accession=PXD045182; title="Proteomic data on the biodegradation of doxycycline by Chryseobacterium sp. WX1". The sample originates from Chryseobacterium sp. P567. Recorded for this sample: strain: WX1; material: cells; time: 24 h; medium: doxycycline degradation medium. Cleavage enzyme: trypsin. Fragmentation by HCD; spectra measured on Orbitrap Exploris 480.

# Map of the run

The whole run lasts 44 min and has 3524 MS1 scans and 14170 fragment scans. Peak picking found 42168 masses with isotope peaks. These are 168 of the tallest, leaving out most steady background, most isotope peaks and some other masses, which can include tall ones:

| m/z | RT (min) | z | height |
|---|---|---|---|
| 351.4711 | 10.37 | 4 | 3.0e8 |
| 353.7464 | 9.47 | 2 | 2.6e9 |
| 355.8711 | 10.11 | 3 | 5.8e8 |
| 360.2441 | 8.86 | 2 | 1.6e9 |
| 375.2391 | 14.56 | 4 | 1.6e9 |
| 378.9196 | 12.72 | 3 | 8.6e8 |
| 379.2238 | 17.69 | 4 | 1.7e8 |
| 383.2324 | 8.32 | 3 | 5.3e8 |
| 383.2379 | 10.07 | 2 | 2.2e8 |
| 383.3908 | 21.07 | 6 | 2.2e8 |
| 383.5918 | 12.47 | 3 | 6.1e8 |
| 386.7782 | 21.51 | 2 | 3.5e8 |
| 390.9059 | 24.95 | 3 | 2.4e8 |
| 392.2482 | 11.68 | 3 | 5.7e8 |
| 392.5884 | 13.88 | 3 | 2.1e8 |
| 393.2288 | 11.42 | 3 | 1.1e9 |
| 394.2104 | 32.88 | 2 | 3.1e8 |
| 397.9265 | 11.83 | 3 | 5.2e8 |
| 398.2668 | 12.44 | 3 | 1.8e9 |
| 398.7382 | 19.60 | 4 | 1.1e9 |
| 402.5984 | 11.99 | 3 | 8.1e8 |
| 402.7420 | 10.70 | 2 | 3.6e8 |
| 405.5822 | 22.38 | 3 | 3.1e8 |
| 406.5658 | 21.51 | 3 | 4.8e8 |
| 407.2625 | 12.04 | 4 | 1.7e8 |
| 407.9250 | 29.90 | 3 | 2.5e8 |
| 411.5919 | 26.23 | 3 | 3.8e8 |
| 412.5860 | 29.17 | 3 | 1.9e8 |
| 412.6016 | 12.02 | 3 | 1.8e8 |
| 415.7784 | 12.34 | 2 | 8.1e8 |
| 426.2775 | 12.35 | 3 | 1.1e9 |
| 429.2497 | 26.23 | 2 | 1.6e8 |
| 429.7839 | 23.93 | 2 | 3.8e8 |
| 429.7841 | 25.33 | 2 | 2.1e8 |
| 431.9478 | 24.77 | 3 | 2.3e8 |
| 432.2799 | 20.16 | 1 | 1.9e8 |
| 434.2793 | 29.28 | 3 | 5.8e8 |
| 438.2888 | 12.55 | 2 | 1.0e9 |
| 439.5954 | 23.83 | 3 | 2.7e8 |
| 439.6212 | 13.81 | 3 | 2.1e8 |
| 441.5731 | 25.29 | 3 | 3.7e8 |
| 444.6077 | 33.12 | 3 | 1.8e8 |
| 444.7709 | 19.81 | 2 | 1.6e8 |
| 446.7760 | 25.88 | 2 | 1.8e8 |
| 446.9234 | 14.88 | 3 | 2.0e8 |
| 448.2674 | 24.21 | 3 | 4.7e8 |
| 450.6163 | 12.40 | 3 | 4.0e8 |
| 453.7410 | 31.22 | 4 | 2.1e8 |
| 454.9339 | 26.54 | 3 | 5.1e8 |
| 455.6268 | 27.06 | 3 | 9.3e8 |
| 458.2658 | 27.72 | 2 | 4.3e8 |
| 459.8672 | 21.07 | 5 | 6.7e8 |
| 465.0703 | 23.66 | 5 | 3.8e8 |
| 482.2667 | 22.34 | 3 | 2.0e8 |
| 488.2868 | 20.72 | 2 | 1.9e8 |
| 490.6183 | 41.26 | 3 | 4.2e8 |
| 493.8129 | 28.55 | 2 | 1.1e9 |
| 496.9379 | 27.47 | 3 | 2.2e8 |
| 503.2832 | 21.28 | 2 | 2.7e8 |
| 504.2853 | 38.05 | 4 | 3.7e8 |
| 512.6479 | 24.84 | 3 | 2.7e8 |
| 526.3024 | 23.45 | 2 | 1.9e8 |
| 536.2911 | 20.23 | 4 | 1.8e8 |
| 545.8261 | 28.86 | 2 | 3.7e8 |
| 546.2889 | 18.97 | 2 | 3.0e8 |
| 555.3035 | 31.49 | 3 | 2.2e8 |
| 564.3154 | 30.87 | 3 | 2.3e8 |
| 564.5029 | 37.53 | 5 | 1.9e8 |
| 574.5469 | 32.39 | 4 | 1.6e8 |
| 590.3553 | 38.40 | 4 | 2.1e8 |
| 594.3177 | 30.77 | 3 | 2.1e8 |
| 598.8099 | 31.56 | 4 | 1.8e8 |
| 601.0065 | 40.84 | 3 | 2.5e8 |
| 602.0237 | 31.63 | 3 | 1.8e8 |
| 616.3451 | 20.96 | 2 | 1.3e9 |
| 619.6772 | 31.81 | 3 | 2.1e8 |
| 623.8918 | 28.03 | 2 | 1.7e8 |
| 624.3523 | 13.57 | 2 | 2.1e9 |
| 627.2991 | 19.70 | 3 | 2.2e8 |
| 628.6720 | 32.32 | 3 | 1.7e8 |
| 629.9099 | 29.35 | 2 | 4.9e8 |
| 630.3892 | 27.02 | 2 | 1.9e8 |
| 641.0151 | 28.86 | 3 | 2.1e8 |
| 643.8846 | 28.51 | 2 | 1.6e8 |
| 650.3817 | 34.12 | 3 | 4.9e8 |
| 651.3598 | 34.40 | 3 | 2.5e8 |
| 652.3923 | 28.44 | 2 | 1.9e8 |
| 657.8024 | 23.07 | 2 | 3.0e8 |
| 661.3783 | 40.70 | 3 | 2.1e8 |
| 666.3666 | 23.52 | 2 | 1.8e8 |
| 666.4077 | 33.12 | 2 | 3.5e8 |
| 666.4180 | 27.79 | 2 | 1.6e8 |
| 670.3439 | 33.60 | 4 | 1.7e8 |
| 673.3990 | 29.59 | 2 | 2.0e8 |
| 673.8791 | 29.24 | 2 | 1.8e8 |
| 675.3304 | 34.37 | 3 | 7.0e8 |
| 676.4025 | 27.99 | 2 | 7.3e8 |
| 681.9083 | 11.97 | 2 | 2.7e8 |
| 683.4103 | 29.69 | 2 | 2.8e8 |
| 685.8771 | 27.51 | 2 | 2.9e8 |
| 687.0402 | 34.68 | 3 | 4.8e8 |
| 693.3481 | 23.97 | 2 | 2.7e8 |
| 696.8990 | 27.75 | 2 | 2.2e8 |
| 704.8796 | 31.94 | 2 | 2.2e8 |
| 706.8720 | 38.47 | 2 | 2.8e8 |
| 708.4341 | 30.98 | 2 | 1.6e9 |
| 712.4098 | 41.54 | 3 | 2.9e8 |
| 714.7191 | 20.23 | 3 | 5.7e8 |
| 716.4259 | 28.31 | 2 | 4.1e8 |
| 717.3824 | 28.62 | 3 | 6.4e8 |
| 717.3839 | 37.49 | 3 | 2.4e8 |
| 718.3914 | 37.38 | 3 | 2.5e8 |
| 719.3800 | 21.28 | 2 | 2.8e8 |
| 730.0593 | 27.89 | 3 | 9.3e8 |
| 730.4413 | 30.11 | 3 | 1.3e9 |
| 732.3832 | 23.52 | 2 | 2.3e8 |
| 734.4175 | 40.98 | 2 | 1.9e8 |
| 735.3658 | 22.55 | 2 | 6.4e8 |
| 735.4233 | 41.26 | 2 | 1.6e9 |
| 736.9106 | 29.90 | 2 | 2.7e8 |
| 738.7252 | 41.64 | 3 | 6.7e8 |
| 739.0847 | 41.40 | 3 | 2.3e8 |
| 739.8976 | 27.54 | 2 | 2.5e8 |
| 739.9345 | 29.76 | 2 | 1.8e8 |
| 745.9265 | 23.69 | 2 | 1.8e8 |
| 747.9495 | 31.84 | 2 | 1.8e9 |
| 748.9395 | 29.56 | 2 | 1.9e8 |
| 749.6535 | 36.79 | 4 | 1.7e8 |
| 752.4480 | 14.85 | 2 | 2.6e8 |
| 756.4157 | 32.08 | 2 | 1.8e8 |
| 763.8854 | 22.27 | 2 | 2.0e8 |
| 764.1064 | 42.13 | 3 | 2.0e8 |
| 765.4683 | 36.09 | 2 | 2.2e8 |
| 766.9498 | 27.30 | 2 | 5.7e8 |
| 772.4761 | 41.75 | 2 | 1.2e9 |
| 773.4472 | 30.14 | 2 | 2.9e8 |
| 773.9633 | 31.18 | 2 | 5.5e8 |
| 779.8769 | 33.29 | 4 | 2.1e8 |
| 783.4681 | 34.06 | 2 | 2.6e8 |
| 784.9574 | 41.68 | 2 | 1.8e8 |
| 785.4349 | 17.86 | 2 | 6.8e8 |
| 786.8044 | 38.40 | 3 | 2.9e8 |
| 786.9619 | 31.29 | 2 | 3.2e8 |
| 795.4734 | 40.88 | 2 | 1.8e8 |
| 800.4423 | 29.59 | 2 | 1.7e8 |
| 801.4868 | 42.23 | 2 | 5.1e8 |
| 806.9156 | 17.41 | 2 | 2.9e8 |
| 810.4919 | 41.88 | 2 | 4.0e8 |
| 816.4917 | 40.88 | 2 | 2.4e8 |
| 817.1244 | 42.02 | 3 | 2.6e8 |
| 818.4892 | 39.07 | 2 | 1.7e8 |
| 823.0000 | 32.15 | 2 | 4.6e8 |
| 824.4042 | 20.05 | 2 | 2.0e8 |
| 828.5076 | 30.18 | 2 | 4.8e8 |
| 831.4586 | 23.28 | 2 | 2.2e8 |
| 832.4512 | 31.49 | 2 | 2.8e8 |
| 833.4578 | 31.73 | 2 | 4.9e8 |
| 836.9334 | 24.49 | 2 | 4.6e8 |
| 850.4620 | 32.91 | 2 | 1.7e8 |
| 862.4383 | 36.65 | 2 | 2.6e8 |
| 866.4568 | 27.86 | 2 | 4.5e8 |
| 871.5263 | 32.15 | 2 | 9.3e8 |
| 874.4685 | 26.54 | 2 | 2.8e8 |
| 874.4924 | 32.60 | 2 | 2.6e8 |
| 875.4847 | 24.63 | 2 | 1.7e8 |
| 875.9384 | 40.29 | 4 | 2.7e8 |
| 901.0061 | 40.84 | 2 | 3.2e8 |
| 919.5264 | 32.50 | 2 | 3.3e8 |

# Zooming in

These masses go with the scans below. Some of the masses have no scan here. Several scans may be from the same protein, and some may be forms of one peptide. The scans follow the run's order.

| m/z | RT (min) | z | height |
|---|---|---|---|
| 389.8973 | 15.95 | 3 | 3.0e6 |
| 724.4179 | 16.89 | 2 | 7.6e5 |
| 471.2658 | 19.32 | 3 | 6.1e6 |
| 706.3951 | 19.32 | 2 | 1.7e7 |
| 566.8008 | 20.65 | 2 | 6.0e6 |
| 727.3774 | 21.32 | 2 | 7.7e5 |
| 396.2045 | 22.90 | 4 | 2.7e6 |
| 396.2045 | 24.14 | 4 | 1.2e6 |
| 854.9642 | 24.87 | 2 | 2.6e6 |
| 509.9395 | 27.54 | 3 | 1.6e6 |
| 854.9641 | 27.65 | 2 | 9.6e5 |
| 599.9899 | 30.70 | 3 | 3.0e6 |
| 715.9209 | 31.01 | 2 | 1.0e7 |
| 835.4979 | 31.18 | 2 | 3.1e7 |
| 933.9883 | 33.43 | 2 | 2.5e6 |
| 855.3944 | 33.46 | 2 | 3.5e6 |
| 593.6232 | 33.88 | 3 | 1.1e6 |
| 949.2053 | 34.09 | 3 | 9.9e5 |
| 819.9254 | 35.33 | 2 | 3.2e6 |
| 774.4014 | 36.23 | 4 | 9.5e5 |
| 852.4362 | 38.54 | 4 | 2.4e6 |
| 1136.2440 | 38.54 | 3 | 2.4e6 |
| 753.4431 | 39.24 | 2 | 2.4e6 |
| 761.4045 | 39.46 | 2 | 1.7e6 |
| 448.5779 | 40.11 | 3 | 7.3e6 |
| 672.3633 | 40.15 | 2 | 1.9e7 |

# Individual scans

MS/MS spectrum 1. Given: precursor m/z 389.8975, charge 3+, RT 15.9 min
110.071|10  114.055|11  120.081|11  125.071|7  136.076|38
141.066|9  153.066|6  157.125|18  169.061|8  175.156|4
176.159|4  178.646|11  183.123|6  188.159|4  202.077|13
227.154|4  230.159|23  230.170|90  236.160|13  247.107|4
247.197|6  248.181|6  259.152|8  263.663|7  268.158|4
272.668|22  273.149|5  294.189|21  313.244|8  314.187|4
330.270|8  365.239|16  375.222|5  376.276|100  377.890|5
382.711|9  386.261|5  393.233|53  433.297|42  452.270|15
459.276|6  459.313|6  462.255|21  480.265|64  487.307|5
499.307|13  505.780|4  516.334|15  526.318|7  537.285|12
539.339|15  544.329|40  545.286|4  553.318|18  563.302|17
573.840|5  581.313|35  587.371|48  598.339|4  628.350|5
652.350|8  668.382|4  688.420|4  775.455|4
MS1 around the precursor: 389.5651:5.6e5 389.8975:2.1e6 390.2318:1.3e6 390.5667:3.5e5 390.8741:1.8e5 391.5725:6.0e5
Best candidate: [TMT6plex]-YSTAT[Dehydrated]GK[TMT6plex], 90%
Protein: DUF4595 domain-containing protein (EU348_17445, A0A411DR71, Chryseobacterium indologenes)
Identified fragments: immonium Y = 136.076 | T[Dehydrated]G internal = 141.066 | cleaved tag = 230.170 | y4^2+ = 294.189 | a1 = 365.239 | y1 = 376.276 | b1 = 393.233 | y2 = 433.297 | a2 = 452.270 | b2-H2O = 462.255 | b2 = 480.265 | y3-NH3 = 499.307 | y3 = 516.334 | a3 = 553.318 | b3-H2O = 563.302 | b3 = 581.313 | y4 = 587.371 | b4 = 652.350 | y5 = 688.420 | y6 = 775.455

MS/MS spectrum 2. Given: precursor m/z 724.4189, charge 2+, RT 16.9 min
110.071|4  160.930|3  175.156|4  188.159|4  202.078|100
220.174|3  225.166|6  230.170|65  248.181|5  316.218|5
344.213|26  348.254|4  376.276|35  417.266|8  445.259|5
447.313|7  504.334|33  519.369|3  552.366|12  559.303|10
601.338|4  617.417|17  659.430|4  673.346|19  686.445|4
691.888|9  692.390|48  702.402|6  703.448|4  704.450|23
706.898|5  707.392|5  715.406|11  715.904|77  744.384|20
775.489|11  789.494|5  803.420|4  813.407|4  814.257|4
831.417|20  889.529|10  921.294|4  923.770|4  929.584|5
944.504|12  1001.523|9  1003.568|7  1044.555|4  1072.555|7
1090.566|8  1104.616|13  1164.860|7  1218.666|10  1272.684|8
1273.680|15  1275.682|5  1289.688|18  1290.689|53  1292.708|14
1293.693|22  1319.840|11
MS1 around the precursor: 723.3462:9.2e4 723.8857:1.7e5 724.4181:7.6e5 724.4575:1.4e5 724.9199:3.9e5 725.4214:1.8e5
Best candidate: [TMT6plex]-NTNNASLGAK[TMT6plex], 99%
Protein: TonB-dependent receptor (EU348_13500, A0A411DP47, Chryseobacterium indologenes)
Identified fragments: cleaved tag = 230.170 | a1 = 316.218 | b1 = 344.213 | y1 = 376.276 | a2 = 417.266 | b2 = 445.259 | y2 = 447.313 | y3 = 504.334 | b3 = 559.303 | y4 = 617.417 | b4 = 673.346 | y5-H2O = 686.445 | y5 = 704.450 | p-H2O^2+ = 715.406 | p-NH3^2+ = 715.904 | b5 = 744.384 | y6 = 775.489 | a6 = 803.420 | b6-H2O = 813.407 | b6 = 831.417 | y7 = 889.529 | b7 = 944.504 | b8 = 1001.523 | y8 = 1003.568 | b9 = 1072.555 | y9 = 1104.616

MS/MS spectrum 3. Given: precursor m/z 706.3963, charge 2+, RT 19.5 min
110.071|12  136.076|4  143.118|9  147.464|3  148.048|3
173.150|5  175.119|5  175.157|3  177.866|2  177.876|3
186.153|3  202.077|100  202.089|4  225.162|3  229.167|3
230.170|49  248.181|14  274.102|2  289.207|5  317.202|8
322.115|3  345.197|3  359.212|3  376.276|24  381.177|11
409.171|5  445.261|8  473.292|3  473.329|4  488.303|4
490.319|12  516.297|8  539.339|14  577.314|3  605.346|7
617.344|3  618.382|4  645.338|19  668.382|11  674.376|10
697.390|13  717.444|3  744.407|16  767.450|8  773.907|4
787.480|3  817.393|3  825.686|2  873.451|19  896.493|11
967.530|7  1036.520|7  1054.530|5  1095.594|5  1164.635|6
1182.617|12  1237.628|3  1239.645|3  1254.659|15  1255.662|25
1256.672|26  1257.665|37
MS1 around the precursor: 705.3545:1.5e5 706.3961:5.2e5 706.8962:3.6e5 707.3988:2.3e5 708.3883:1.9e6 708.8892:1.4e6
Best candidate: [TMT6plex]-SQAEVEYK[TMT6plex], 99%
Protein: TolC family protein (EU348_05805, A0A411DK44, Chryseobacterium indologenes)
Identified fragments: immonium Y = 136.076 | cleaved tag = 230.170 | a1 = 289.207 | b1 = 317.202 | y1 = 376.276 | b2 = 445.261 | a3 = 488.303 | b3 = 516.297 | y2 = 539.339 | a4 = 617.344 | b4 = 645.338 | y3 = 668.382 | p-H2O^2+ = 697.390 | b5 = 744.407 | y4 = 767.450 | b6 = 873.451 | y5 = 896.493 | y6 = 967.530 | b7 = 1036.520 | y7 = 1095.594

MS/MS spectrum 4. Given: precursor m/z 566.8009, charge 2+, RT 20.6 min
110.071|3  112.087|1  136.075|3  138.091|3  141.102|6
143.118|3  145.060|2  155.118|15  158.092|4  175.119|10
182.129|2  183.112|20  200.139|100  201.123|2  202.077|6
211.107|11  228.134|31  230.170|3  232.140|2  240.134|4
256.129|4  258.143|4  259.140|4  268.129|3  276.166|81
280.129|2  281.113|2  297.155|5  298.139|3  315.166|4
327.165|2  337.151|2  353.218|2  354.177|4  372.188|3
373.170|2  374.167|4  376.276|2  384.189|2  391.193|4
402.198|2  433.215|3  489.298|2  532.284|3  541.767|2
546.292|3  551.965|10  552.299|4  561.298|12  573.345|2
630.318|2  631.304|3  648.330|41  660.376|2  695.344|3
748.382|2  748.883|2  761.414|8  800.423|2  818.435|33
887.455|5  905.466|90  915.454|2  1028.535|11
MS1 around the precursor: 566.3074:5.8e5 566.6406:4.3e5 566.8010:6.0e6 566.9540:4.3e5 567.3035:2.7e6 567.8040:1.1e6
Best candidate: NLSGISGIDTR, 99%
Protein: Carbamoyl phosphate synthase small chain (carA, A0A411DL19, Chryseobacterium indologenes)
Identified fragments: immonium R-NH3 = 112.087 | SG internal = 145.060 | y1-NH3 = 158.092 | y1 = 175.119 | LS-H2O internal = 183.112 | a2 = 200.139 | LS internal = 201.123 | b2-NH3 = 211.107 | b2 = 228.134 | LSG-H2O internal = 240.134 | LSG internal = 258.143 | y2-NH3 = 259.140 | y2 = 276.166 | b3-H2O = 297.155 | b3-NH3 = 298.139 | b3 = 315.166 | b4-H2O = 354.177 | b4 = 372.188 | SGID internal = 373.170 | y3-NH3 = 374.167 | y3 = 391.193 | y5 = 561.298 | y6-H2O = 630.318 | y6-NH3 = 631.304 | y6 = 648.330 | y7 = 761.414 | y8-H2O = 800.423 | y8 = 818.435 | y9-H2O = 887.455 | y9 = 905.466

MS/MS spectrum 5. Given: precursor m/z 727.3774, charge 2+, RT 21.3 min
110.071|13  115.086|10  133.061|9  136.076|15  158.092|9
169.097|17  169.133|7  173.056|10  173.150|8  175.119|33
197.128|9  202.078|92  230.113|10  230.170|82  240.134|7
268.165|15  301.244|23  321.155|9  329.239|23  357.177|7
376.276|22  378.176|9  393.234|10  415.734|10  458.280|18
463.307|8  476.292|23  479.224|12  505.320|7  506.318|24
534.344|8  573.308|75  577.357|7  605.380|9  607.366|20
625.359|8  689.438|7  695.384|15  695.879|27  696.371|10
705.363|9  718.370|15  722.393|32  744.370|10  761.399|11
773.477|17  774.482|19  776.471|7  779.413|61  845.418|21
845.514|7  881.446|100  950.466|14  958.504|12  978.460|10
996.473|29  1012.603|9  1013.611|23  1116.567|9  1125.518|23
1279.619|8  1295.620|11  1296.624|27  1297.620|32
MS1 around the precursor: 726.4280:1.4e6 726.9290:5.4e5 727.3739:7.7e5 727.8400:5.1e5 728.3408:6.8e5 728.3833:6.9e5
Best candidate: [TMT6plex]-VEN[Deamidated]GNTITGYR, 99%
Protein: Glycoside hydrolase family 92 protein (EU348_19895, A0A411DSH4, Chryseobacterium indologenes)
Identified fragments: immonium Y = 136.076 | y1-NH3 = 158.092 | y1 = 175.119 | cleaved tag = 230.170 | a1 = 301.244 | y2-NH3 = 321.155 | b1 = 329.239 | y3-NH3 = 378.176 | b2 = 458.280 | y4-NH3 = 479.224 | b3 = 573.308 | p-H2O^2+ = 718.370 | b5 = 744.370 | b6 = 845.418 | y8 = 881.446 | b7 = 958.504 | y9-H2O = 978.460 | y9 = 996.473 | b9 = 1116.567 | y10 = 1125.518

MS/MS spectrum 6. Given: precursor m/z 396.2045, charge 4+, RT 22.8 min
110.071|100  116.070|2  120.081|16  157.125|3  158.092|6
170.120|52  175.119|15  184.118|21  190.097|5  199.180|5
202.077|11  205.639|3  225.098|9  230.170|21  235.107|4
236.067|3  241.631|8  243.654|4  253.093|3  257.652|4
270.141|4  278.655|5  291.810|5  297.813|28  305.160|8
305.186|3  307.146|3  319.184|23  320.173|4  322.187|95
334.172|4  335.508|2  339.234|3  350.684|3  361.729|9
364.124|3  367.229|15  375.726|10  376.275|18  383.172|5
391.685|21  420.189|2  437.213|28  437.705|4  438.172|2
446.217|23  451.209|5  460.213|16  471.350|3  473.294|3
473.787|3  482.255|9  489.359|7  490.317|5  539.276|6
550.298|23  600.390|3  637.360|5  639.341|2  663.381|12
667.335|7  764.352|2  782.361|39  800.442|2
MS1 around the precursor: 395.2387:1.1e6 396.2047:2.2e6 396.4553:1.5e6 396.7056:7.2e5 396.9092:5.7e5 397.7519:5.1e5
Best candidate: [TMT6plex]-HN[Deamidated]GQDHLLDFR, 99%
Protein: Antibiotic biosynthesis monooxygenase (EU348_08865, A0A411DLS4, Chryseobacterium indologenes)
Identified fragments: immonium H = 110.071 | immonium F = 120.081 | y1-NH3 = 158.092 | y1 = 175.119 | b1^2+ = 184.118 | DH-CO internal = 225.098 | cleaved tag = 230.170 | b2^2+ = 241.631 | DH internal = 253.093 | b3^2+ = 270.141 | y2-NH3 = 305.160 | b6^3+ = 307.146 | y2 = 322.187 | b4^2+ = 334.172 | a1 = 339.234 | b1 = 367.229 | b5-NH3^2+ = 383.172 | b5^2+ = 391.685 | y3-NH3 = 420.189 | y3 = 437.213 | GQDH internal = 438.172 | b6-H2O^2+ = 451.209 | b6^2+ = 460.213 | b2 = 482.255 | b3 = 539.276 | y4 = 550.298 | a4 = 639.341 | y5 = 663.381 | b4 = 667.335 | b5-H2O = 764.352 | b5 = 782.361 | y6 = 800.442

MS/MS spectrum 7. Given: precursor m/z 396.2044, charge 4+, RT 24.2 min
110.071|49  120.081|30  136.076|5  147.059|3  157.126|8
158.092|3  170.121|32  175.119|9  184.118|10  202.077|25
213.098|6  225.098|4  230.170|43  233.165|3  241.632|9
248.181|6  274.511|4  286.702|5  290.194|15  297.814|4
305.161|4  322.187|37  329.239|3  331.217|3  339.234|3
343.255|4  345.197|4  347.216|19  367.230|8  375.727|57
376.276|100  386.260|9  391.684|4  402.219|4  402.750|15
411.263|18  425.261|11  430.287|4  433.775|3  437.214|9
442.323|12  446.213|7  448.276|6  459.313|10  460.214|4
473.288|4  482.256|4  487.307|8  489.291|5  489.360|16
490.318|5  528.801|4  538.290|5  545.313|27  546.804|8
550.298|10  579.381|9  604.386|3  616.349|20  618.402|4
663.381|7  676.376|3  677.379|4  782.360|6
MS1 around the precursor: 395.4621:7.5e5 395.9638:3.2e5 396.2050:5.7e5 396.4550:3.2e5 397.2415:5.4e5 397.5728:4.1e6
Best candidate: [TMT6plex]-HN[Deamidated]GQDHLLN[Deamidated]FR, 98%
Protein: a variant or close relative of Antibiotic biosynthesis monooxygenase (EU348_08865, A0A411DLS4, Chryseobacterium indologenes)
Identified fragments: immonium H = 110.071 | immonium F = 120.081 | y1-NH3 = 158.092 | y1 = 175.119 | b1^2+ = 184.118 | cleaved tag = 230.170 | b2^2+ = 241.632 | y2-NH3 = 305.161 | y2 = 322.187 | a1 = 339.234 | b1 = 367.230 | b5^2+ = 391.684 | y3 = 437.214 | b6^2+ = 460.214 | b2 = 482.256 | y4 = 550.298 | y5 = 663.381 | b5 = 782.360

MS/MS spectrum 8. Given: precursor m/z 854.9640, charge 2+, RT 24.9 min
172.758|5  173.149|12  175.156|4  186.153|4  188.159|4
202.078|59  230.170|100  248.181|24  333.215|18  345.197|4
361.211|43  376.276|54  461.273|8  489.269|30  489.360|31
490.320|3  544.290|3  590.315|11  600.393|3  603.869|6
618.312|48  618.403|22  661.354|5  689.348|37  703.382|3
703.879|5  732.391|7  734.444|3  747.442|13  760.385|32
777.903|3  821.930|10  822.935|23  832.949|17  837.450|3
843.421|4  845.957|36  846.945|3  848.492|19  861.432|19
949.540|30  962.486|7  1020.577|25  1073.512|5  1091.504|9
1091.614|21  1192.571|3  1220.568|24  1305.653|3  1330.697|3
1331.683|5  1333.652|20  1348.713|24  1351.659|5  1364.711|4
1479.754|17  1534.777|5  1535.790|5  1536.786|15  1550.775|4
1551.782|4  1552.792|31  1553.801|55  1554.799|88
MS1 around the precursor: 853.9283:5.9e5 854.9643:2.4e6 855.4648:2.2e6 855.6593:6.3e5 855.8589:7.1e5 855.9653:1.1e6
Best candidate: [TMT6plex]-MQEAATTEELK[TMT6plex], 99%
Protein: a variant or close relative of Ferritin-like domain-containing protein (EG352_02930, A0AAD0YR60, Chryseobacterium indologenes)
Identified fragments: cleaved tag = 230.170 | a1 = 333.215 | b1 = 361.211 | y1 = 376.276 | a2 = 461.273 | b2 = 489.269 | y2 = 489.360 | a3 = 590.315 | y3-H2O = 600.393 | b3 = 618.312 | y3 = 618.403 | a4 = 661.354 | b4 = 689.348 | a5 = 732.391 | y4 = 747.442 | b5 = 760.385 | b6-H2O = 843.421 | p-H2O^2+ = 845.957 | y5 = 848.492 | b6 = 861.432 | y6 = 949.540 | b7 = 962.486 | y7 = 1020.577 | b8-H2O = 1073.512 | y8 = 1091.614 | a9 = 1192.571 | b9 = 1220.568 | a10 = 1305.653 | y10-H2O = 1330.697 | y10-NH3 = 1331.683 | b10 = 1333.652 | y10 = 1348.713

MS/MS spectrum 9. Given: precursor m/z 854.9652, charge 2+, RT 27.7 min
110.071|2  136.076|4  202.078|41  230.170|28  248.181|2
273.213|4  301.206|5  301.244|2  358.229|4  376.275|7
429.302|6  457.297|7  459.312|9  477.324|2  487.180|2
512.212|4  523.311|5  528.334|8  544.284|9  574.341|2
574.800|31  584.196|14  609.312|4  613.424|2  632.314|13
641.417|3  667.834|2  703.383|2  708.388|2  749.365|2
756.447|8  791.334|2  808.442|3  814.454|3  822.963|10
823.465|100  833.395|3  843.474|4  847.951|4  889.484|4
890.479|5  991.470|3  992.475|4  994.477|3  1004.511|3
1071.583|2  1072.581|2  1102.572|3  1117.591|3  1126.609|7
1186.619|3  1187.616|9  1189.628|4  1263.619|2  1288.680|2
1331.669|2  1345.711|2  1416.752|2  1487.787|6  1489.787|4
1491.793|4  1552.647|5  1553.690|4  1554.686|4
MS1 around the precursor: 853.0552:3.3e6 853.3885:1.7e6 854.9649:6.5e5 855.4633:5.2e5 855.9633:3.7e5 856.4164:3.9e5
Best candidate: [TMT6plex]-AGVAIDSVEDM[Oxidation]K[TMT6plex], 99%
Protein: methylmalonyl-CoA mutase (EU348_13470, A0A411DP90, Chryseobacterium indologenes)
Identified fragments: cleaved tag = 230.170 | a1 = 273.213 | b1 = 301.206 | b2 = 358.229 | y1 = 376.275 | a3 = 429.302 | b3 = 457.297 | y2-CH4SO = 459.312 | y2 = 523.311 | b4 = 528.334 | y3-CH4SO = 574.341 | a5 = 613.424 | b5 = 641.417 | y10-NH3^2+ = 667.834 | y4-CH4SO = 703.383 | y4-H2O = 749.365 | b6 = 756.447 | p-CH4SO^2+ = 822.963 | b7 = 843.474 | y6-CH4SO = 889.484 | y7-CH4SO = 1004.511 | b9 = 1071.583 | b9 13C = 1072.581 | y8-CH4SO = 1117.591 | b10 = 1186.619

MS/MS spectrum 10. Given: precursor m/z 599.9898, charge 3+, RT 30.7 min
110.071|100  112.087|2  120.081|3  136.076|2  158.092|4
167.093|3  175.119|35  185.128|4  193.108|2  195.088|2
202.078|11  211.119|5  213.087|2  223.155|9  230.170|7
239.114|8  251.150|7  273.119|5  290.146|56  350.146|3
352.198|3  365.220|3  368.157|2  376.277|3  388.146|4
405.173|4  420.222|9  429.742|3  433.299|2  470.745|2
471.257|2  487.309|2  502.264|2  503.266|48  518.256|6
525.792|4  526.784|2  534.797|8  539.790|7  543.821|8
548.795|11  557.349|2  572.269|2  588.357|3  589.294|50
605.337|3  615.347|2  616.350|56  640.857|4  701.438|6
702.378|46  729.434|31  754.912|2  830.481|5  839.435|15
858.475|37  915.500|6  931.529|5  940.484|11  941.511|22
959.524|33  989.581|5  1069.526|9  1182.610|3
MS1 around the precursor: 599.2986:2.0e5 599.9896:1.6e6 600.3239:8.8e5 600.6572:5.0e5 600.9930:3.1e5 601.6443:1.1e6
Best candidate: [TMT6plex]-GTDLIETHIALN[Deamidated]DR, 99%
Protein: Carbamoyl phosphate synthase small chain (carA, A0A411DL19, Chryseobacterium indologenes)
Identified fragments: immonium H = 110.071 | immonium R-NH3 = 112.087 | y1-NH3 = 158.092 | y1 = 175.119 | IA internal = 185.128 | TH-CO internal = 211.119 | HI-CO internal = 223.155 | cleaved tag = 230.170 | TH internal = 239.114 | HI internal = 251.150 | y2-NH3 = 273.119 | y2 = 290.146 | ETH-H2O internal = 350.146 | THI internal = 352.198 | ETH internal = 368.157 | y3-NH3 = 388.146 | y3 = 405.173 | y7^2+ = 420.222 | y8^2+ = 470.745 | b3 = 503.266 | y4 = 518.256 | b8-H2O^2+ = 539.790 | b8^2+ = 548.795 | y5-NH3 = 572.269 | a4 = 588.357 | y5 = 589.294 | b9^2+ = 605.337 | b4 = 616.350 | b10^2+ = 640.857 | a5 = 701.438 | y6 = 702.378 | b5 = 729.434 | b12^2+ = 754.912 | a6 = 830.481 | y7 = 839.435 | b6 = 858.475 | a7 = 931.529 | y8 = 940.484 | b7-H2O = 941.511 | b7 = 959.524 | y9 = 1069.526 | y10 = 1182.610

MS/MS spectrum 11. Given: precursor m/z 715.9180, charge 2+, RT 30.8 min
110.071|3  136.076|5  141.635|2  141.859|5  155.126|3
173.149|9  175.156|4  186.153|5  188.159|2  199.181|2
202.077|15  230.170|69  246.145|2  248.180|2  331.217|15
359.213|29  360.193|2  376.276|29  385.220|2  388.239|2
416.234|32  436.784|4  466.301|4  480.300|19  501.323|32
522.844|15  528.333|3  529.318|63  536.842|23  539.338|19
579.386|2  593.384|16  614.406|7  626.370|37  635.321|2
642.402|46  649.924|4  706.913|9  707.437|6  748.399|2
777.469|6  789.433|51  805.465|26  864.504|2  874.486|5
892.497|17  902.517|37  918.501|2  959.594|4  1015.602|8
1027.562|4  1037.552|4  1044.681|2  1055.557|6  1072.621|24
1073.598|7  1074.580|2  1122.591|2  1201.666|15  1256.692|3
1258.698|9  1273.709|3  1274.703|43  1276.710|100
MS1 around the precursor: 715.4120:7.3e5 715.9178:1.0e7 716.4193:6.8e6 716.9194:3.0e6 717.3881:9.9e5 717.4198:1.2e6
Best candidate: [TMT6plex]-EGIIYSYK[TMT6plex], 99%
Protein: TolC family protein (EU348_05805, A0A411DK44, Chryseobacterium indologenes)
Identified fragments: immonium Y = 136.076 | cleaved tag = 230.170 | a1 = 331.217 | b1 = 359.213 | y1 = 376.276 | a2 = 388.239 | b2 = 416.234 | a3 = 501.323 | b3 = 529.318 | y2 = 539.338 | a4 = 614.406 | y3 = 626.370 | b4 = 642.402 | p-H2O^2+ = 706.913 | a5 = 777.469 | y4 = 789.433 | b5 = 805.465 | a6 = 864.504 | b6-H2O = 874.486 | b6 = 892.497 | y5 = 902.517 | y6 = 1015.602 | a7 = 1027.562 | b7-H2O = 1037.552 | b7 = 1055.557 | y7 = 1072.621

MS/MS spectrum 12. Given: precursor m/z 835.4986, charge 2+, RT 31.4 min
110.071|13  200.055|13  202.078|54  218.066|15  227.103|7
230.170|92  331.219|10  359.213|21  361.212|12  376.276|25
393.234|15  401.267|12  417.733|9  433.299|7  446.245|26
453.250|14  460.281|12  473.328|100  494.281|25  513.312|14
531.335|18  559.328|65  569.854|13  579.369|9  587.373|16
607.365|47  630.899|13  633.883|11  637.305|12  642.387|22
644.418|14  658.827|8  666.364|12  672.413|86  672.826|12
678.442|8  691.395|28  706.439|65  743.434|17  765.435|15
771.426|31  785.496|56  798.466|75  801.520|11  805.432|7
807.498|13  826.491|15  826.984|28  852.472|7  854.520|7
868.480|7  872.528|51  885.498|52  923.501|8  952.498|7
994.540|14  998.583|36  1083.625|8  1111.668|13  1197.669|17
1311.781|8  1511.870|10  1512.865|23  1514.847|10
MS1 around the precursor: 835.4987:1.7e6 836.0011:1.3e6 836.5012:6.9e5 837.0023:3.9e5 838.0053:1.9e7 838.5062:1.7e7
Best candidate: [TMT6plex]-ESLILSPNNPK[TMT6plex], 99%
Protein: DUF4595 domain-containing protein (EU348_17445, A0A411DR71, Chryseobacterium indologenes)
Identified fragments: cleaved tag = 230.170 | a1 = 331.219 | b1 = 359.213 | y1 = 376.276 | b2 = 446.245 | y2 = 473.328 | a3 = 531.335 | b3 = 559.328 | y3 = 587.373 | a4 = 644.418 | b4 = 672.413 | b5 = 785.496 | y5 = 798.466 | p-H2O^2+ = 826.491 | p-NH3^2+ = 826.984 | b6-H2O = 854.520 | y6-NH3 = 868.480 | b6 = 872.528 | y6 = 885.498 | y7 = 998.583 | b8 = 1083.625 | y8 = 1111.668 | b9 = 1197.669 | y10 = 1311.781

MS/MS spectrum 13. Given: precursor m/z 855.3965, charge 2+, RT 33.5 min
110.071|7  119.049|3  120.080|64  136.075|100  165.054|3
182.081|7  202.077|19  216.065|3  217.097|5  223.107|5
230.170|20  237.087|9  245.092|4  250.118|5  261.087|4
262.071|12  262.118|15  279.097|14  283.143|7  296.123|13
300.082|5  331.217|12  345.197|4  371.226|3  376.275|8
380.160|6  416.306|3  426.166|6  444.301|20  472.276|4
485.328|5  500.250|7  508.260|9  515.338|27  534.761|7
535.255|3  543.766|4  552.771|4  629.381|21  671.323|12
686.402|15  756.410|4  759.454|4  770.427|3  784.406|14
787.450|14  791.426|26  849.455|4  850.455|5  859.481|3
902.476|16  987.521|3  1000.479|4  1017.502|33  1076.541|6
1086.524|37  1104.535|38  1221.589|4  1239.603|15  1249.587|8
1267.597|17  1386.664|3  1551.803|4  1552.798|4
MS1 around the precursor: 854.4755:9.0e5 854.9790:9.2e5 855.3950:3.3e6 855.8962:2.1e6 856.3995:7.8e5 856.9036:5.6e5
Best candidate: [TMT6plex]-TIANGTDDSYFNY, 99%
Protein: T9SS type A sorting domain-containing protein (EU348_08870, A0A411DLN1, Chryseobacterium indologenes)
Identified fragments: immonium F = 120.080 | immonium Y = 136.075 | y1 = 182.081 | cleaved tag = 230.170 | FN internal = 262.118 | y2-NH3 = 279.097 | y2 = 296.123 | b1 = 331.217 | a2 = 416.306 | y3-NH3 = 426.166 | b2 = 444.301 | b3 = 515.338 | b4 = 629.381 | b5 = 686.402 | a6 = 759.454 | b6-NH3 = 770.427 | b6 = 787.450 | b7 = 902.476 | b8-NH3 = 1000.479 | b8 = 1017.502 | a9 = 1076.541 | b9-H2O = 1086.524 | b9 = 1104.535 | a10 = 1239.603 | b10-H2O = 1249.587 | b10 = 1267.597

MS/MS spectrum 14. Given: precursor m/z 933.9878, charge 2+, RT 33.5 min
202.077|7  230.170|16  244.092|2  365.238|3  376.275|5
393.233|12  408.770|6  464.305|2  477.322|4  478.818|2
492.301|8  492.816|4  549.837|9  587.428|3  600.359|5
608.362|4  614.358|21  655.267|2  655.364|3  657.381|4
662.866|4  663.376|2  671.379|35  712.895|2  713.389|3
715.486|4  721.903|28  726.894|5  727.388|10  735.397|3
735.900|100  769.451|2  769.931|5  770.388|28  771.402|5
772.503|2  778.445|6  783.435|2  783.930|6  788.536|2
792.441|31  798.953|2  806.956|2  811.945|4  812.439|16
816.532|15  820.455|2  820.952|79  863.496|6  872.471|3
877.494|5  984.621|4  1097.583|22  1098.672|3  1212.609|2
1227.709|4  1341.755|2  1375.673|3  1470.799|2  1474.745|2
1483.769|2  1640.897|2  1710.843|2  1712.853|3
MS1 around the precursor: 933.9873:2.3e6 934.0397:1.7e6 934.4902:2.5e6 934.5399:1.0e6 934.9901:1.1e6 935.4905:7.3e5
Best candidate: [TMT6plex]-YVYDPQTYMTK[TMT6plex], 99%
Protein: DUF4595 domain-containing protein (EU348_17445, A0A411DR71, Chryseobacterium indologenes)
Identified fragments: cleaved tag = 230.170 | a1 = 365.238 | y1 = 376.275 | b1 = 393.233 | a2 = 464.305 | y2 = 477.322 | b2 = 492.301 | y3 = 608.362 | b3 = 655.364 | b4 = 770.388 | y5 = 872.471 | y7 = 1097.583 | y8 = 1212.609 | y9 = 1375.673 | y10 = 1474.745

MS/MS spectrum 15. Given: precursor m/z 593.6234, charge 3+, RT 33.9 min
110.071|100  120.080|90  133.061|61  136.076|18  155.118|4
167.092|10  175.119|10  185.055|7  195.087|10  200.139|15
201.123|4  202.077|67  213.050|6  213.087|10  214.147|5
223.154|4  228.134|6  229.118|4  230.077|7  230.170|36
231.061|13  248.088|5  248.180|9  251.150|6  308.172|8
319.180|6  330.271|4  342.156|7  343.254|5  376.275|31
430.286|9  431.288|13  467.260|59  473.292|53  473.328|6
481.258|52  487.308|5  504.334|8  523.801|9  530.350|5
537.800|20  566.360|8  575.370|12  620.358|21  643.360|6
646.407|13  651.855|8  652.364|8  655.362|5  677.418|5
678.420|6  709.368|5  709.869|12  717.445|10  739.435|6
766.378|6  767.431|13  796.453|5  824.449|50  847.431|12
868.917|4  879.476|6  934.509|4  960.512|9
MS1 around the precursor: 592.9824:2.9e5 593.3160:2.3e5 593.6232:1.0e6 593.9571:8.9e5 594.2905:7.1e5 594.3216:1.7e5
Best candidate: K[TMT6plex]DFFGHLLDDNDN, 95%
Protein: GTP cyclohydrolase-2 (ribA, A0A411DSF4, Chryseobacterium indologenes)
Identified fragments: immonium H = 110.071 | immonium F = 120.080 | y1 = 133.061 | GH-CO internal = 167.092 | GH internal = 195.087 | LD-CO internal = 201.123 | HL-CO internal = 223.154 | LD internal = 229.118 | y2-H2O = 230.077 | cleaved tag = 230.170 | y2-NH3 = 231.061 | y2 = 248.088 | HL internal = 251.150 | GHL internal = 308.172 | a1 = 330.271 | FGH internal = 342.156 | b2 = 473.292 | b6^2+ = 481.258 | b7^2+ = 537.800 | b3 = 620.358 | b9^2+ = 651.855 | b10^2+ = 709.368 | a4 = 739.435 | b4 = 767.431 | a5 = 796.453 | b5 = 824.449

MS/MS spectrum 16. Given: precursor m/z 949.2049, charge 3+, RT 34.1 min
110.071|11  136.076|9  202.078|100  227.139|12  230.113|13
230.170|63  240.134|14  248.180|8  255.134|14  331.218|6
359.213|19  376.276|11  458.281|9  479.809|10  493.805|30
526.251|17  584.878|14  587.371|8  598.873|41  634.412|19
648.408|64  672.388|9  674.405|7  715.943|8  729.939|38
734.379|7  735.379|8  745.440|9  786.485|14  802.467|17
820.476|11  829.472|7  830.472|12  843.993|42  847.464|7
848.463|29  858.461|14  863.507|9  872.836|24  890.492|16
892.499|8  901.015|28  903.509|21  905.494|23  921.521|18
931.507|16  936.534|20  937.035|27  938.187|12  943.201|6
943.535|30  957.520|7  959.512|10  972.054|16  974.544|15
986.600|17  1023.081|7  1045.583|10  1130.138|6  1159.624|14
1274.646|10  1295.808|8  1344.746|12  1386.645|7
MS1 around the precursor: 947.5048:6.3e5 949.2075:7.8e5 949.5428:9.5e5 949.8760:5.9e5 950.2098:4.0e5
Best candidate: [TMT6plex]-EVNGK[TMT6plex]PLVYLDNAATSQK[TMT6plex]PN, 99%
Protein: Cysteine desulfurase (EG352_15795, A0AAD0YXX3, Chryseobacterium indologenes)
Identified fragments: immonium Y = 136.076 | y2 = 230.113 | cleaved tag = 230.170 | a1 = 331.218 | b1 = 359.213 | b2 = 458.281 | b5^2+ = 493.805 | y3 = 587.371 | b7^2+ = 598.873 | b8^2+ = 648.408 | TSQK[TMT6plex] internal = 674.405 | b9^2+ = 729.939 | b10^2+ = 786.485 | y5 = 802.467 | b11^2+ = 843.993 | b12-NH3^2+ = 892.499 | b12^2+ = 901.015 | y6 = 903.509 | b13^2+ = 936.534 | b13^2+ 13C = 937.035 | p-H2O^3+ = 943.201 | p-NH3^3+ = 943.535 | y7-NH3 = 957.520 | b14^2+ = 972.054 | y7 = 974.544 | b5 = 986.600 | y8 = 1045.583 | y9 = 1159.624 | y10 = 1274.646 | b8 = 1295.808

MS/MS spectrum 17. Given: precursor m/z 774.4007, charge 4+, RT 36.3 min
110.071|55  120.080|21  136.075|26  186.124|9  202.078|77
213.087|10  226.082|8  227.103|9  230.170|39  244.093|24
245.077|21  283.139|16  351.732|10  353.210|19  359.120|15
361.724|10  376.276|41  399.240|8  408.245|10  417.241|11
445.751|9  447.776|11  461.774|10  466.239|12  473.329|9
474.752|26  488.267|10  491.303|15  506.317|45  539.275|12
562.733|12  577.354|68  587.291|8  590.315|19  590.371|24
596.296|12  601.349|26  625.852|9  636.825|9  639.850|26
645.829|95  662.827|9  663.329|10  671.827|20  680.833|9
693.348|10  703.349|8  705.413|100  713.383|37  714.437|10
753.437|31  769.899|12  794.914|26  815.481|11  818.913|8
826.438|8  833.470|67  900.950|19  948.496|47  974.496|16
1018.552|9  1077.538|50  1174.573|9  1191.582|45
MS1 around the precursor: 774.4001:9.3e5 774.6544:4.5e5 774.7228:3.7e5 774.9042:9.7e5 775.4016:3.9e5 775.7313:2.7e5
Best candidate: [TMT6plex]-K[TMT6plex]DGYPC[Carbamidomethyl]VFYPDLYGAHYVDK[TMT6plex], 99%
Protein: Alpha-amylase (SAMN05421785_102255, A0A1N7LIC0, Chryseobacterium gambrini)
Identified fragments: immonium H = 110.071 | immonium F = 120.080 | immonium Y = 136.075 | cleaved tag = 230.170 | b2^2+ = 351.732 | y1 = 376.276 | y5^2+ = 445.751 | b4^2+ = 461.774 | y2 = 491.303 | b6^2+ = 590.315 | y3 = 590.371 | b7^2+ = 639.850 | b8^2+ = 713.383 | y4 = 753.437 | p-H2O^4+ = 769.899 | b9^2+ = 794.914 | b11^2+ = 900.950 | b12-H2O^2+ = 948.496 | y7 = 1018.552

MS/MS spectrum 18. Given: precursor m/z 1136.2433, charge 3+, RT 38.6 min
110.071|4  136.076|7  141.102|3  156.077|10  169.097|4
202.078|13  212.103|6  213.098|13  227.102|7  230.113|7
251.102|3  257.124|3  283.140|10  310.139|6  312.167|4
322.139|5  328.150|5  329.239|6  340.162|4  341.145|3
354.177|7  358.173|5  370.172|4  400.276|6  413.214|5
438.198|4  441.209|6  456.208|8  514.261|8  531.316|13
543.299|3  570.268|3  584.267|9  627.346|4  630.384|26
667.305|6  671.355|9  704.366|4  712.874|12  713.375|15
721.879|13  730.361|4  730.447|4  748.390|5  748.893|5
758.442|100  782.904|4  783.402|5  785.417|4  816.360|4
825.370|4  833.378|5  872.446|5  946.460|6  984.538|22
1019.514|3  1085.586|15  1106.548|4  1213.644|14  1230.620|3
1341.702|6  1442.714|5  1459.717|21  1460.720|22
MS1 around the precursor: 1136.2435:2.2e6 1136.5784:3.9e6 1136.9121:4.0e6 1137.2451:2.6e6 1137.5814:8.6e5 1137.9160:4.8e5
Best candidate: [TMT6plex]-VAMVQPETQQTAAYAIP[Oxidation]ANASFSSAITTVGH, 99%
Protein: T9SS type A sorting domain-containing protein (EU348_08870, A0A411DLN1, Chryseobacterium indologenes)
Identified fragments: immonium H = 110.071 | immonium Y = 136.076 | y1 = 156.077 | TQ-H2O internal = 212.103 | y2 = 213.098 | PE internal = 227.102 | TQ internal = 230.113 | QQ internal = 257.124 | PET-H2O internal = 310.139 | y3 = 312.167 | SFS internal = 322.139 | PET internal = 328.150 | b1 = 329.239 | TQQ-H2O internal = 340.162 | TQQ internal = 358.173 | P[Oxidation]ANA internal = 370.172 | b2 = 400.276 | y4 = 413.214 | QPET internal = 456.208 | y5 = 514.261 | b3 = 531.316 | PETQQ internal = 584.267 | y6 = 627.346 | b4 = 630.384 | a5 = 730.447 | b5 = 758.442 | y8 = 785.417 | y9 = 872.446 | b7 = 984.538 | y10 = 1019.514 | b8 = 1085.586 | y11 = 1106.548 | b9 = 1213.644 | b10 = 1341.702

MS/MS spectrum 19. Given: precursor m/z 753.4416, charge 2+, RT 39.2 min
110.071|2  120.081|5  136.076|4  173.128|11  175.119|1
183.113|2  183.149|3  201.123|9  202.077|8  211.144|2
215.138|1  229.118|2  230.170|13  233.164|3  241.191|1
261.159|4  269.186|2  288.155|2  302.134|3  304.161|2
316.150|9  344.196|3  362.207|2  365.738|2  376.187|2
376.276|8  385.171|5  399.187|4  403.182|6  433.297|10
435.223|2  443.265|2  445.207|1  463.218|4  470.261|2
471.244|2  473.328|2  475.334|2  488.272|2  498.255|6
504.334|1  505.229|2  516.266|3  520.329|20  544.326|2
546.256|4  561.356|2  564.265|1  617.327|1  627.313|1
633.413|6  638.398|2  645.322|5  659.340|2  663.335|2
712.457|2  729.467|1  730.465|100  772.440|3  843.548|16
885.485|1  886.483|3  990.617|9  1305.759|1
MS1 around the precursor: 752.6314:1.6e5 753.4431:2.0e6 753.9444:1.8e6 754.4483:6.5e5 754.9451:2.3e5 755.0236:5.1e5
Best candidate: TVSDLFLPISGK[TMT6plex], 99%
Protein: Glycine cleavage system H protein (gcvH, A0A411DSQ6, Chryseobacterium indologenes)
Identified fragments: immonium F = 120.081 | a2 = 173.128 | b2-H2O = 183.113 | LP-CO internal = 183.149 | b2 = 201.123 | LP internal = 211.144 | DL internal = 229.118 | cleaved tag = 230.170 | LF-CO internal = 233.164 | LF internal = 261.159 | b3 = 288.155 | VSD internal = 302.134 | SDL internal = 316.150 | DLF internal = 376.187 | y1 = 376.276 | b4-H2O = 385.171 | b4 = 403.182 | y2 = 433.297 | SDLF internal = 463.218 | a5 = 488.272 | b5-H2O = 498.255 | b5 = 516.266 | y3 = 520.329 | y4 = 633.413 | b6-H2O = 645.322 | b6 = 663.335 | y5-H2O = 712.457 | y5 = 730.465 | y6 = 843.548 | y7 = 990.617 | y10 = 1305.759

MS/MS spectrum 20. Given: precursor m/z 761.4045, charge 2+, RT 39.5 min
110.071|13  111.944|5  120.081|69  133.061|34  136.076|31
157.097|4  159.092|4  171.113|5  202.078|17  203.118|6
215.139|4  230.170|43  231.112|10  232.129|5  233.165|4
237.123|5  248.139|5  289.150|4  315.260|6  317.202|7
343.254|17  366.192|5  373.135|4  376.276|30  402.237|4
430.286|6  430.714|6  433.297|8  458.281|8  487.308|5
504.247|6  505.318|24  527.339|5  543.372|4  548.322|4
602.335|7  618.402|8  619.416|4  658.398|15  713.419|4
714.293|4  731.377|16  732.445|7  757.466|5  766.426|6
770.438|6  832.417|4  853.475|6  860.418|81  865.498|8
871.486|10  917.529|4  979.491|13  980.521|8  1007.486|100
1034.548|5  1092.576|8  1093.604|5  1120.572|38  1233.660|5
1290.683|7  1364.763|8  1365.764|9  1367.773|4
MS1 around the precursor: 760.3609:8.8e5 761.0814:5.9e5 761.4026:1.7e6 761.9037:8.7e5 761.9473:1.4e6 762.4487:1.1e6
Best candidate: [TMT6plex]-IDSGEEFIIGVN, 99%
Protein: methylmalonyl-CoA mutase (EU348_13470, A0A411DP90, Chryseobacterium indologenes)
Identified fragments: immonium F = 120.081 | y1 = 133.061 | GV internal = 157.097 | IG internal = 171.113 | cleaved tag = 230.170 | y2 = 232.129 | y3 = 289.150 | a1 = 315.260 | b1 = 343.254 | y4 = 402.237 | a2 = 430.286 | b2 = 458.281 | b4 = 602.335 | b5 = 731.377 | b6 = 860.418 | a7 = 979.491 | b7 = 1007.486 | a8 = 1092.576 | b8 = 1120.572 | b9 = 1233.660 | b10 = 1290.683

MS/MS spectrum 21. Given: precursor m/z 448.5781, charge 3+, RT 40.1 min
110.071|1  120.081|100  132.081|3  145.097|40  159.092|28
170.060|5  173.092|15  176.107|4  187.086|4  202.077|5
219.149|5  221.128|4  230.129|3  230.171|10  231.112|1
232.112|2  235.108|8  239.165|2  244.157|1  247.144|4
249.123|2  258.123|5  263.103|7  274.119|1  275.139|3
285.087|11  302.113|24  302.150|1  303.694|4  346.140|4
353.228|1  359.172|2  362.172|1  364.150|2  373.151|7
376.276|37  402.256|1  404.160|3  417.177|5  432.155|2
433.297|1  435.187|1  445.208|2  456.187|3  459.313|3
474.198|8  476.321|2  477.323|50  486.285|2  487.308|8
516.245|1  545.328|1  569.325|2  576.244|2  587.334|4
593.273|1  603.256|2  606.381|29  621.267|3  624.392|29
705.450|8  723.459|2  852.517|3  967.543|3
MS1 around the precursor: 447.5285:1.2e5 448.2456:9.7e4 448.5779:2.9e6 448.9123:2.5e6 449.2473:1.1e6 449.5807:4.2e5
Best candidate: TAWDFVFTK[TMT6plex], 99%
Protein: T9SS type A sorting domain-containing protein (EU348_08870, A0A411DLN1, Chryseobacterium indologenes)
Identified fragments: immonium F = 120.081 | a2 = 145.097 | immonium W = 159.092 | b2 = 173.092 | FV-CO internal = 219.149 | FT-CO internal = 221.128 | AW-CO internal = 230.129 | cleaved tag = 230.171 | FT-H2O internal = 231.112 | DF-CO internal = 235.108 | y2^2+ = 239.165 | FV internal = 247.144 | FT internal = 249.123 | AW internal = 258.123 | DF internal = 263.103 | WD-CO internal = 274.119 | WD internal = 302.113 | y3-H2O^2+ = 303.694 | y4-H2O^2+ = 353.228 | b3 = 359.172 | DFV internal = 362.172 | AWD internal = 373.151 | y1 = 376.276 | b4-H2O = 456.187 | y2-H2O = 459.313 | b4 = 474.198 | y2 = 477.323 | a5 = 593.273 | b5-H2O = 603.256 | y3-H2O = 606.381 | b5 = 621.267 | y3 = 624.392 | y4-H2O = 705.450 | y4 = 723.459 | y5-H2O = 852.517 | y6-H2O = 967.543

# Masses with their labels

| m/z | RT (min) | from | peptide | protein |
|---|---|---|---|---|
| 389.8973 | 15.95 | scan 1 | [TMT6plex]-YSTAT[Dehydrated]GK[TMT6plex] | DUF4595 domain-containing protein (A0A411DR71) |
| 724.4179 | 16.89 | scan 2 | [TMT6plex]-NTNNASLGAK[TMT6plex] | TonB-dependent receptor (A0A411DP47) |
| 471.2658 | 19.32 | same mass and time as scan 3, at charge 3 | [TMT6plex]-SQAEVEYK[TMT6plex] | TolC family protein (A0A411DK44) |
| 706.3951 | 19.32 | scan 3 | [TMT6plex]-SQAEVEYK[TMT6plex] | TolC family protein (A0A411DK44) |
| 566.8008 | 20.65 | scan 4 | NLSGISGIDTR | carA |
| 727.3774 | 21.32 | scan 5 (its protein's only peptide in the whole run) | [TMT6plex]-VEN[Deamidated]GNTITGYR | Glycoside hydrolase family 92 protein (A0A411DSH4) (rests on one peptide) |
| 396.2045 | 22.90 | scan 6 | [TMT6plex]-HN[Deamidated]GQDHLLDFR | Antibiotic biosynthesis monooxygenase (A0A411DLS4) |
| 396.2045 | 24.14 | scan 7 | [TMT6plex]-HN[Deamidated]GQDHLLN[Deamidated]FR | a variant or close relative of Antibiotic biosynthesis monooxygenase (A0A411DLS4) |
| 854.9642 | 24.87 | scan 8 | [TMT6plex]-MQEAATTEELK[TMT6plex] | a variant or close relative of Ferritin-like domain-containing protein (A0AAD0YR60) |
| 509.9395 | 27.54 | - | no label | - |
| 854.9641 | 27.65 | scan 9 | [TMT6plex]-AGVAIDSVEDM[Oxidation]K[TMT6plex] | methylmalonyl-CoA mutase (A0A411DP90) |
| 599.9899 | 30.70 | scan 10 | [TMT6plex]-GTDLIETHIALN[Deamidated]DR | carA |
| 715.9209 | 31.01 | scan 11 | [TMT6plex]-EGIIYSYK[TMT6plex] | TolC family protein (A0A411DK44) |
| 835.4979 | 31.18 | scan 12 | [TMT6plex]-ESLILSPNNPK[TMT6plex] | DUF4595 domain-containing protein (A0A411DR71) |
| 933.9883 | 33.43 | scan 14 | [TMT6plex]-YVYDPQTYMTK[TMT6plex] | DUF4595 domain-containing protein (A0A411DR71) |
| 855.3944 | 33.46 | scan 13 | [TMT6plex]-TIANGTDDSYFNY | T9SS type A sorting domain-containing protein (A0A411DLN1) |
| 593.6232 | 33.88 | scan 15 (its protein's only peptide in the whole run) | K[TMT6plex]DFFGHLLDDNDN | ribA (rests on one peptide) |
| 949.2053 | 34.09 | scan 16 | [TMT6plex]-EVNGK[TMT6plex]PLVYLDNAATSQK[TMT6plex]PN | Cysteine desulfurase (A0AAD0YXX3) |
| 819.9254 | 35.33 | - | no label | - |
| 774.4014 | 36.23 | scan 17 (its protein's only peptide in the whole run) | [TMT6plex]-K[TMT6plex]DGYPC[Carbamidomethyl]VFYPDLYGAHYVDK[TMT6plex] | Alpha-amylase (A0A1N7LIC0) (rests on one peptide) |
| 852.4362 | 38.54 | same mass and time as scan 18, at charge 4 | [TMT6plex]-VAMVQPETQQTAAYAIP[Oxidation]ANASFSSAITTVGH | T9SS type A sorting domain-containing protein (A0A411DLN1) |
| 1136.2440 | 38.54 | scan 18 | [TMT6plex]-VAMVQPETQQTAAYAIP[Oxidation]ANASFSSAITTVGH | T9SS type A sorting domain-containing protein (A0A411DLN1) |
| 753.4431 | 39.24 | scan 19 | TVSDLFLPISGK[TMT6plex] | gcvH |
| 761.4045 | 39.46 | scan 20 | [TMT6plex]-IDSGEEFIIGVN | methylmalonyl-CoA mutase (A0A411DP90) |
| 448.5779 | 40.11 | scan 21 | TAWDFVFTK[TMT6plex] | T9SS type A sorting domain-containing protein (A0A411DLN1) |
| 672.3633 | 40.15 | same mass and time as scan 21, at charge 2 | TAWDFVFTK[TMT6plex] | T9SS type A sorting domain-containing protein (A0A411DLN1) |

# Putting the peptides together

- Scans 1, 12 and 14: 3 peptides of DUF4595 domain-containing protein (EU348_17445, A0A411DR71, Chryseobacterium indologenes). These scans cover residues 161-167, 258-268 and 289-299 of its 310 residues.
- Scans 3 and 11: 2 peptides of TolC family protein (EU348_05805, A0A411DK44, Chryseobacterium indologenes). These scans cover residues 319-326 and 366-373 of its 421 residues.
- Scans 4 and 10: 2 peptides of Carbamoyl phosphate synthase small chain (carA, A0A411DL19, Chryseobacterium indologenes). These scans cover residues 104-114 and 300-313 of its 360 residues.
- Scans 6 and 7: 2 peptides of Antibiotic biosynthesis monooxygenase (EU348_08865, A0A411DLS4, Chryseobacterium indologenes) or of its close relatives.
- Scans 9 and 20: 2 peptides of methylmalonyl-CoA mutase (EU348_13470, A0A411DP90, Chryseobacterium indologenes). These scans cover residues 124-135 and 442-453 of its 705 residues.
- Scans 13, 18 and 21: 3 peptides of T9SS type A sorting domain-containing protein (EU348_08870, A0A411DLN1, Chryseobacterium indologenes). These scans cover residues 196-208, 225-233 and 257-287 of its 430 residues.